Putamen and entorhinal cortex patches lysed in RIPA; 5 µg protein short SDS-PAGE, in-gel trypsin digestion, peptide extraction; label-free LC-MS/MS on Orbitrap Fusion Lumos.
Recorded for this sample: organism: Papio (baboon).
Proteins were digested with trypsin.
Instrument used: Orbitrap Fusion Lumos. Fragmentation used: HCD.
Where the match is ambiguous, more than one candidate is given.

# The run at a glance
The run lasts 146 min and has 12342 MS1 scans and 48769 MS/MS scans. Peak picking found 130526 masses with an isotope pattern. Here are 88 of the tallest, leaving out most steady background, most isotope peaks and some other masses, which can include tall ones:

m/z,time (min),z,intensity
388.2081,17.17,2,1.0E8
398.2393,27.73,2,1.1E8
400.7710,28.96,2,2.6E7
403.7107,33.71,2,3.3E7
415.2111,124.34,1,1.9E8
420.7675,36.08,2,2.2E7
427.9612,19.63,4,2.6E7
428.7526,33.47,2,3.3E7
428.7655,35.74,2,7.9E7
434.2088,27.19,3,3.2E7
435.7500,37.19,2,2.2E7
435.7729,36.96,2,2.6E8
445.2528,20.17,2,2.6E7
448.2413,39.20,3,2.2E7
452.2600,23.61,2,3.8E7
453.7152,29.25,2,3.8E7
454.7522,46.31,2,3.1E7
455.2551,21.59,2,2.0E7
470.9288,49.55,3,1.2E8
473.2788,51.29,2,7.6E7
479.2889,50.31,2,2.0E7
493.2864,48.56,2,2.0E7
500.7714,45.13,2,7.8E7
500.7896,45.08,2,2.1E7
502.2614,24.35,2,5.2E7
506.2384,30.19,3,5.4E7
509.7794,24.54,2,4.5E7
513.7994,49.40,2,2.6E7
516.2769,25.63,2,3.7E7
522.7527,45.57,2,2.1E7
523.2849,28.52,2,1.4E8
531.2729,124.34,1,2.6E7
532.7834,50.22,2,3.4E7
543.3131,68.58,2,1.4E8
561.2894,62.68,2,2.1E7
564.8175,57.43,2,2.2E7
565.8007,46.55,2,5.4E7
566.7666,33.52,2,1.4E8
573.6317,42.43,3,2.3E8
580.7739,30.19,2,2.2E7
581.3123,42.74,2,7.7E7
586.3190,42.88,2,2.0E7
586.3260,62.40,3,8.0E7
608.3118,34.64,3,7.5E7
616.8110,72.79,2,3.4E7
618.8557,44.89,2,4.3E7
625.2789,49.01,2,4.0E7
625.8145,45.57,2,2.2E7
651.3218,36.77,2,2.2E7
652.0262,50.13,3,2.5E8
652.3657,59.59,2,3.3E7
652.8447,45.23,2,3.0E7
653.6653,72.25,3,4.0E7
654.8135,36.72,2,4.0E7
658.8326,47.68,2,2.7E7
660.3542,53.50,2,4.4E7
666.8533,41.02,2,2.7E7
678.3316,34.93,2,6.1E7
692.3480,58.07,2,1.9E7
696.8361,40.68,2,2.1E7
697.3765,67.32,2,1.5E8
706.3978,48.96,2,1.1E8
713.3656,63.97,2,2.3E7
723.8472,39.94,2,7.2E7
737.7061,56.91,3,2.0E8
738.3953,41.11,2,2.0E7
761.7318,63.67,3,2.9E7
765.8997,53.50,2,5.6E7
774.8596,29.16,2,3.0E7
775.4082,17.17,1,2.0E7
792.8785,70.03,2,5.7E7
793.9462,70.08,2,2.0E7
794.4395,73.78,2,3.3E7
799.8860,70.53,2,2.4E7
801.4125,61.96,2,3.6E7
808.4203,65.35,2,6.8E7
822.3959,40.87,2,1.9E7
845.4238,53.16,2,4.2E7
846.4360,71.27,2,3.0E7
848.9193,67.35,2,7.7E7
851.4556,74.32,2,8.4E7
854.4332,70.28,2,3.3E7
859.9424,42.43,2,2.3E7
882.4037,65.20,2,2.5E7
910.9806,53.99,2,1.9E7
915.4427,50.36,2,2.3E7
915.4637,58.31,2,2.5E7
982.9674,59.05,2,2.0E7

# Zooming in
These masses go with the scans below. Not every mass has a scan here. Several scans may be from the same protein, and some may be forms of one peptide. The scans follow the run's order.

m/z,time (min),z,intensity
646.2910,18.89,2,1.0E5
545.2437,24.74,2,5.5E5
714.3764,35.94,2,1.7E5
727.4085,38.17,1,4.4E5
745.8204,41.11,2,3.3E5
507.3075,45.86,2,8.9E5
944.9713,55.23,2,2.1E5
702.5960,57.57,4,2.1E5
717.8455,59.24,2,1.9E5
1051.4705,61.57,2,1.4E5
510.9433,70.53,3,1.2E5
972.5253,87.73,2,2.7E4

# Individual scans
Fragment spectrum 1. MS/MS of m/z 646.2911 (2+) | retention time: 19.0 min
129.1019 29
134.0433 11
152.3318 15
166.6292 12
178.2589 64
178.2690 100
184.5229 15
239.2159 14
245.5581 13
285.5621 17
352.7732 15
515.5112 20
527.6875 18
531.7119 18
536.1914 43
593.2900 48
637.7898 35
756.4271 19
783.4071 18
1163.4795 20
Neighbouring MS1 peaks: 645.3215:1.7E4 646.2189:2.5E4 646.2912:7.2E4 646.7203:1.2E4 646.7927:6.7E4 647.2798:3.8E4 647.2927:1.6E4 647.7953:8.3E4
Ions assigned: none
Call: unknown

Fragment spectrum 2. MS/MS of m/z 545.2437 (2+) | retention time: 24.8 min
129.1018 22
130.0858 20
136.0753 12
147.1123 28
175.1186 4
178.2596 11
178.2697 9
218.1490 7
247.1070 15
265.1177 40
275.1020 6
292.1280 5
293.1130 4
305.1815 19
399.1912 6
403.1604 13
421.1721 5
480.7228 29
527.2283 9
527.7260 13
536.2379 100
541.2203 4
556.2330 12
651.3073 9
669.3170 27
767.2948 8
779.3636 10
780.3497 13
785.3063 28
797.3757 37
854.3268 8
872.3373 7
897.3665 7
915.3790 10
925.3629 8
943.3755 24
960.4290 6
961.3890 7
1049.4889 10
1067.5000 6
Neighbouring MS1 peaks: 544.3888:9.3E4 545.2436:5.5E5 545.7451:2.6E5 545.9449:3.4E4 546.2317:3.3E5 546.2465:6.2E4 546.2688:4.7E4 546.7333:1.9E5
Ions assigned: 147.1123 = y1 | 218.1490 = y2 | 305.1815 = y3 | 556.2330 = y5 | 669.3170 = y6 | 797.3757 = y7 | 399.1912 = y7++ | 480.7228 = y8++ | 293.1130 = b2 | 421.1721 = b3 | 785.3063 = b6 | 872.3373 = b7 | 943.3755 = b8 | 129.1018 = y1-H2O | 130.0858 = y1-NH3 | 651.3073 = y6-H2O | 779.3636 = y7-H2O | 780.3497 = y7-NH3 | 275.1020 = b2-H2O | 403.1604 = b3-H2O | 767.2948 = b6-H2O | 854.3268 = b7-H2O | 925.3629 = b8-H2O | 265.1177 = a2 | 915.3790 = a8 | 536.2379 = precursor-H2O++ | 292.1280 = int. YQ | 136.0753 = Y immonium
Call: EYQLNDSAK + a sodium ion in place of a proton (+21.982 Da) (site open), probability 90%
Source protein: Guanine nucleotide-binding protein G(o) subunit alpha (A0A2I3MEU8, Papio anubis)

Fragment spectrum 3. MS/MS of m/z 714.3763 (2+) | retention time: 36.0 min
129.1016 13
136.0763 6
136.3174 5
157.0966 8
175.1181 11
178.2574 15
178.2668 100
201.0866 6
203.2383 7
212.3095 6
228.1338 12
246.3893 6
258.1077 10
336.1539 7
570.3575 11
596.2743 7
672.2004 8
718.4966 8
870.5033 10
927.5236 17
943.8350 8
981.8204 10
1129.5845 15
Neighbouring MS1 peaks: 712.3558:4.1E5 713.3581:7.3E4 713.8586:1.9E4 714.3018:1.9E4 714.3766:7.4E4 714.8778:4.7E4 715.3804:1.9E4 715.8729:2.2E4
Ions assigned: 570.3575 = y6 | 870.5033 = y10 | 927.5236 = y11 | 1129.5845 = y13 | 157.0966 = b2 | 228.1338 = b3 | 129.1016 = a2 | 258.1077 = int. AAD
Call: GVAADSGGGVSPALAAK, probability 90%
Source protein: DEP domain-containing protein (A0A8I5NNU8, Papio anubis)

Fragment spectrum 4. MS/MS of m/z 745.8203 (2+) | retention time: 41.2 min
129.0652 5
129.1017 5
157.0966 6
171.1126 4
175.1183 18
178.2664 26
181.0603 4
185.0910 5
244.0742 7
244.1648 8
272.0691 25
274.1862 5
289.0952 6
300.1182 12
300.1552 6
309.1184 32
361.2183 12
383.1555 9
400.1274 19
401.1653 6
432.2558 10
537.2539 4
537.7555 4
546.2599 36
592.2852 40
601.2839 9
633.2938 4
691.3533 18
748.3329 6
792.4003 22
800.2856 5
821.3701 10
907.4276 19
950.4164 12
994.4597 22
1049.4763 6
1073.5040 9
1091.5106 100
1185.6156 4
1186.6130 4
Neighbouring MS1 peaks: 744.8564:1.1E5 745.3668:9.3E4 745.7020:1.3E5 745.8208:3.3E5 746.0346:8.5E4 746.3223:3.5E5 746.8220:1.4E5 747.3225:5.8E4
Ions assigned: 175.1183 = y1 | 274.1862 = y2 | 361.2183 = y3 | 432.2558 = y4 | 592.2852 = y5 | 691.3533 = y6 | 792.4003 = y7 | 907.4276 = y8 | 994.4597 = y9 | 1091.5106 = y10 | 546.2599 = y10++ | 272.0691 = b2 | 400.1274 = b3 | 800.2856 = b7 | 1073.5040 = y10-H2O | 537.2539 = y10-H2O++ | 601.2839 = y11-H2O++ | 244.0742 = a2 | 157.0966 = int. PS-CO | 185.0910 = int. PS | 289.0952 = int. C(+57.02)Q | 300.1182 = int. PSD | 401.1653 = int. PSDT | 537.7555 = y10-H2O++ isotope
Call: (-17.03)-QC(+57.02)QPSDTVC(+57.02)ASVR, probability 99%
Source protein: Lymphocyte antigen 6H (LY6H, A0A2I3LZX1, Papio anubis)

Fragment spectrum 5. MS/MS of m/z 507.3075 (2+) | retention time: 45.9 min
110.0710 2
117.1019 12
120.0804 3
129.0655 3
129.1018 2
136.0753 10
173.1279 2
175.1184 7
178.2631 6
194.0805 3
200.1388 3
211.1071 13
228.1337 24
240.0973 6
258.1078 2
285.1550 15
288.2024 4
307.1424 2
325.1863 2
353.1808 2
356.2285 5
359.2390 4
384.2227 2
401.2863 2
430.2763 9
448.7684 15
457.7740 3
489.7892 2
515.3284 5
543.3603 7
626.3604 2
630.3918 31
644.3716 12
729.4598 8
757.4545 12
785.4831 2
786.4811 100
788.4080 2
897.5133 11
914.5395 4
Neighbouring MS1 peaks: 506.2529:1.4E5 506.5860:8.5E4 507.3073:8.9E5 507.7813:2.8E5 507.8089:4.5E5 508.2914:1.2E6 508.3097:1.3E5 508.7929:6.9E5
Ions assigned: 175.1184 = y1 | 288.2024 = y2 | 359.2390 = y3 | 430.2763 = y4 | 543.3603 = y5 | 630.3918 = y6 | 729.4598 = y7 | 786.4811 = y8 | 914.5395 = y9 | 457.7740 = y9++ | 228.1337 = b2 | 285.1550 = b3 | 384.2227 = b4 | 356.2285 = y7-H2O++ | 897.5133 = y9-NH3 | 448.7684 = y9-H2O++ | 211.1071 = b2-NH3 | 200.1388 = a2
Call: VQGVSLAALR, probability 99%
Source protein: Kelch repeat and BTB domain containing 11 (KBTBD11, A0A2I3MDD5, Papio anubis)
Probable second peptide in the scan: EQIENLLR/2 at m/z 507.78, with 258.1078 = b2 | 401.2863 = y3 | 515.3284 = y4 | 644.3716 = y5 | 757.4545 = y6

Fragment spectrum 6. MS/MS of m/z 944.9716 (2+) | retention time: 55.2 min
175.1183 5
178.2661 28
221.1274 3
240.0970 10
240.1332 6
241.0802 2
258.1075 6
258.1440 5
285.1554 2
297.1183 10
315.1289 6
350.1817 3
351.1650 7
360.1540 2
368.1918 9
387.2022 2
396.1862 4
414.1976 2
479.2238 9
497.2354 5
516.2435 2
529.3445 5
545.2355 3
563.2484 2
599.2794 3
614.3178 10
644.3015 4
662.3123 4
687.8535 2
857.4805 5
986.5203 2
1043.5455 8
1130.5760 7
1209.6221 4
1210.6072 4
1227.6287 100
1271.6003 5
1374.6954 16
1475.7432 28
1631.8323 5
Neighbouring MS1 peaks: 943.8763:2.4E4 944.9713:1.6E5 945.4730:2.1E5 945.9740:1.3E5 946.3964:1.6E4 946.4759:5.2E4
Ions assigned: 1130.5760 = y11 | 1227.6287 = y12 | 614.3178 = y12++ | 1374.6954 = y13 | 687.8535 = y13++ | 1475.7432 = y14 | 1631.8323 = y16 | 258.1075 = b2 | 315.1289 = b3 | 414.1976 = b4 | 662.3123 = b6 | 1209.6221 = y12-H2O | 1210.6072 = y12-NH3 | 240.0970 = b2-H2O | 241.0802 = b2-NH3 | 297.1183 = b3-H2O | 396.1862 = b4-H2O | 497.2354 = b5-H2O | 644.3015 = b6-H2O | 240.1332 = int. GVT-H2O | 258.1440 = int. GVT | 285.1554 = int. QGV
Call: EQGVTFPAIGSQAAE(+57.02)QAK, probability 25% / EQGVTFPAIGSQAAEQAK(+57.02), probability 10%
Source protein: Signal transducing adaptor molecule (STAM, A0A096P3M2, Papio anubis), if the peptide is right

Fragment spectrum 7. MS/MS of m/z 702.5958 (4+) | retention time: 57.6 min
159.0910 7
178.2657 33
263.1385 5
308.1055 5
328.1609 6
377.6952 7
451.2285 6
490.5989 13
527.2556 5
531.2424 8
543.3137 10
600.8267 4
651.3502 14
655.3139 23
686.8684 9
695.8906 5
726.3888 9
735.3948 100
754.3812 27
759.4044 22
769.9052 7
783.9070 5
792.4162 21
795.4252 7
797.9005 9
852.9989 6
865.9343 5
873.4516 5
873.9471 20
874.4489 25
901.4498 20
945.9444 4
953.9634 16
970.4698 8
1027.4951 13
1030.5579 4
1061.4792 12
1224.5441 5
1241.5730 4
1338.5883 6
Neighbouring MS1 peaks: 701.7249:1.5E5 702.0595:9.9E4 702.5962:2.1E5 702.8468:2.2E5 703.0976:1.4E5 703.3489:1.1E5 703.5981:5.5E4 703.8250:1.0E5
Ions assigned: 543.3137 = y9++ | 600.8267 = y10++ | 651.3502 = y11++ | 686.8684 = y12++ | 735.3948 = y13++ | 490.5989 = y13+++ | 792.4162 = y14++ | 873.9471 = y15++ | 953.9634 = y16++ | 1027.4951 = y17++ | 527.2556 = b5 | 655.3139 = b6 | 328.1609 = b6++ | 754.3812 = b7 | 377.6952 = b7++ | 901.4498 = b8 | 451.2285 = b8++ | 1061.4792 = b9 | 531.2424 = b9++ | 1224.5441 = b10 | 1338.5883 = b11 | 726.3888 = y13-H2O++ | 783.9070 = y14-NH3++ | 873.4516 = a8 | 308.1055 = int. FC(+57.02) | 159.0910 = W immonium | 874.4489 = y15++ isotope
Call: ARPSDQVFC(+57.02)YNPATDTWSAVRPLR, probability 90%
Source protein: Kelch repeat and BTB domain containing 11 (KBTBD11, A0A2I3MDD5, Papio anubis)

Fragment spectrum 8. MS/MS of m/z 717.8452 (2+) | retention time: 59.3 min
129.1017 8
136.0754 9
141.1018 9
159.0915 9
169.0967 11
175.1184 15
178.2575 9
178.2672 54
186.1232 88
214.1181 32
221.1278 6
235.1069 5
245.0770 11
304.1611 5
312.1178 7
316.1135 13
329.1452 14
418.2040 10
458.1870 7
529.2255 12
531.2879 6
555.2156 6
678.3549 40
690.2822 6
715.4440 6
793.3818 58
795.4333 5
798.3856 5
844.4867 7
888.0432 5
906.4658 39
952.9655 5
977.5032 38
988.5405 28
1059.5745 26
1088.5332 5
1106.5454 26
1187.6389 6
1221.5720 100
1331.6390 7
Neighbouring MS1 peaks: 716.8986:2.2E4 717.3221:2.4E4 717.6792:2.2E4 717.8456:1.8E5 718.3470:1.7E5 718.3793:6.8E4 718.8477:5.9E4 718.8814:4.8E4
Ions assigned: 175.1184 = y1 | 304.1611 = y2 | 418.2040 = y3 | 531.2879 = y4 | 678.3549 = y5 | 793.3818 = y6 | 906.4658 = y7 | 977.5032 = y8 | 1106.5454 = y9 | 1221.5720 = y10 | 214.1181 = b2 | 329.1452 = b3 | 458.1870 = b4 | 529.2255 = b5 | 1088.5332 = y9-H2O | 312.1178 = b3-NH3 | 186.1232 = a2 | 245.0770 = int. DE | 316.1135 = int. DEA
Call: NVDEAIDFINER, probability 99%
Source protein: Aldehyde dehydrogenase (ALDH3A2, A0A2I3MS78, Papio anubis)

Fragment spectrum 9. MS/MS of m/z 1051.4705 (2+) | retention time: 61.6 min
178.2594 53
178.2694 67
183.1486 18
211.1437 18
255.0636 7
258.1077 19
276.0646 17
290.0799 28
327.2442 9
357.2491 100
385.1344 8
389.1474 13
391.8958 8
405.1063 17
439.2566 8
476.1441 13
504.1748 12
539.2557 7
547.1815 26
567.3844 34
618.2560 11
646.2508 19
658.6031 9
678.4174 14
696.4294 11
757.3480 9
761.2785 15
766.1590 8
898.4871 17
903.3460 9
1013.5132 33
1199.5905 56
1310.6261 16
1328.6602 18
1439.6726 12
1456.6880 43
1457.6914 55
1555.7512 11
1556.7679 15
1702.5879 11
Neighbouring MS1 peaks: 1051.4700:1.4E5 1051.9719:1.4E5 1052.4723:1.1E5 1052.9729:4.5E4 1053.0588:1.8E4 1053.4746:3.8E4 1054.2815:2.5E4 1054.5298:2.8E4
Ions assigned: 357.2491 = y3 | 567.3844 = y5 | 696.4294 = y6 | 898.4871 = y8 | 1013.5132 = y9 | 1199.5905 = y10 | 1456.6880 = y12 | 1555.7512 = y13 | 258.1077 = b3 | 547.1815 = b5 | 646.2508 = b6 | 903.3460 = b8 | 678.4174 = y6-H2O | 1310.6261 = y11-NH3 | 1439.6726 = y12-NH3 | 618.2560 = a6 | 183.1486 = int. PI-CO | 211.1437 = int. PI | 276.0646 = int. DC(+57.02) | 290.0799 = int. C(+57.02)E | 389.1474 = int. C(+57.02)EV | 405.1063 = int. DC(+57.02)E | 476.1441 = int. ADC(+57.02)E | 504.1748 = int. DC(+57.02)EV | 1457.6914 = y12 isotope | 1556.7679 = y13 isotope
Call: AADC(+57.02)EVEQWDSDEPIPIK, probability 99%
Source protein: Glyoxylate reductase/hydroxypyruvate reductase (GRHPR, A0A8I5NG42, Papio anubis)

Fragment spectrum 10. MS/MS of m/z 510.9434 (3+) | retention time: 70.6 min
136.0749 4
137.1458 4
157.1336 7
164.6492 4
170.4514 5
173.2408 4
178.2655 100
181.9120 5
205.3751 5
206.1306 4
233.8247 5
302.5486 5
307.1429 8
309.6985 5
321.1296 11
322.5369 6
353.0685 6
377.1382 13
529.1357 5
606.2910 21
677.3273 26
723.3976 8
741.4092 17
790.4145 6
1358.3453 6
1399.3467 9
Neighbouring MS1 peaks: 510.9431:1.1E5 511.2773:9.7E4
Ions assigned: 307.1429 = y2 | 606.2910 = y5 | 677.3273 = y6 | 790.4145 = y7 | 741.4092 = b7 | 723.3976 = b7-H2O
Call: EKDILAAIAADLC(+57.02)K, probability 90%
Source protein: Aldehyde dehydrogenase (ALDH3A2, A0A2I3MS78, Papio anubis)

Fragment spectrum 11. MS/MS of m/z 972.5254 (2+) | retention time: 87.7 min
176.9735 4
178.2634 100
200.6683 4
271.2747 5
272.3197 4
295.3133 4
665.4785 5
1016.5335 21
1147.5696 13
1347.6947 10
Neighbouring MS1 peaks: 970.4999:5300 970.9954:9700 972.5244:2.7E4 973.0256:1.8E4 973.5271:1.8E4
Ions assigned: 1016.5335 = y10 | 1147.5696 = y11 | 1347.6947 = y13
Call: LAADLLSLMPSLTSGEVAR, probability 60%
Source protein: FAST kinase domain-containing protein 4 (TBRG4, A0A8I5NTF4, Papio anubis), if the peptide is right

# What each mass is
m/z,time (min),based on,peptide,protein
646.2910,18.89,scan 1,unassigned,-
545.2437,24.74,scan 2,"EYQLNDSAK plus a sodium ion in place of a proton (+21.982 Da), site not determined",Guanine nucleotide-binding protein G(o) subunit alpha (A0A2I3MEU8)
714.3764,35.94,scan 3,GVAADSGGGVSPALAAK,DEP domain-containing protein (A0A8I5NNU8)
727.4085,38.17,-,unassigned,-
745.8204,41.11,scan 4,(-17.03)-QC(+57.02)QPSDTVC(+57.02)ASVR,LY6H
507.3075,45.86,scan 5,VQGVSLAALR,KBTBD11
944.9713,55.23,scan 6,EQGVTFPAIGSQAAE(+57.02)QAK (only a guess),"STAM, if the peptide is right"
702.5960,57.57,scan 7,ARPSDQVFC(+57.02)YNPATDTWSAVRPLR,KBTBD11
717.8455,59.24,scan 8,NVDEAIDFINER,ALDH3A2
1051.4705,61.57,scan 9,AADC(+57.02)EVEQWDSDEPIPIK,GRHPR
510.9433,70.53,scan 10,EKDILAAIAADLC(+57.02)K,ALDH3A2
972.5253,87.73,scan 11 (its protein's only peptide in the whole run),LAADLLSLMPSLTSGEVAR (uncertain),"TBRG4, if the peptide is right (rests on one peptide)"

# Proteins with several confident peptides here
- Scans 5 and 7: 2 peptides of Kelch repeat and BTB domain containing 11 (KBTBD11, A0A2I3MDD5, Papio anubis). These scans cover residues 176-185 and 376-399 of its 623 residues.
- Scans 8 and 10: 2 peptides of Aldehyde dehydrogenase (ALDH3A2, A0A2I3MS78, Papio anubis). These scans cover residues 38-51 and 344-355 of its 508 residues.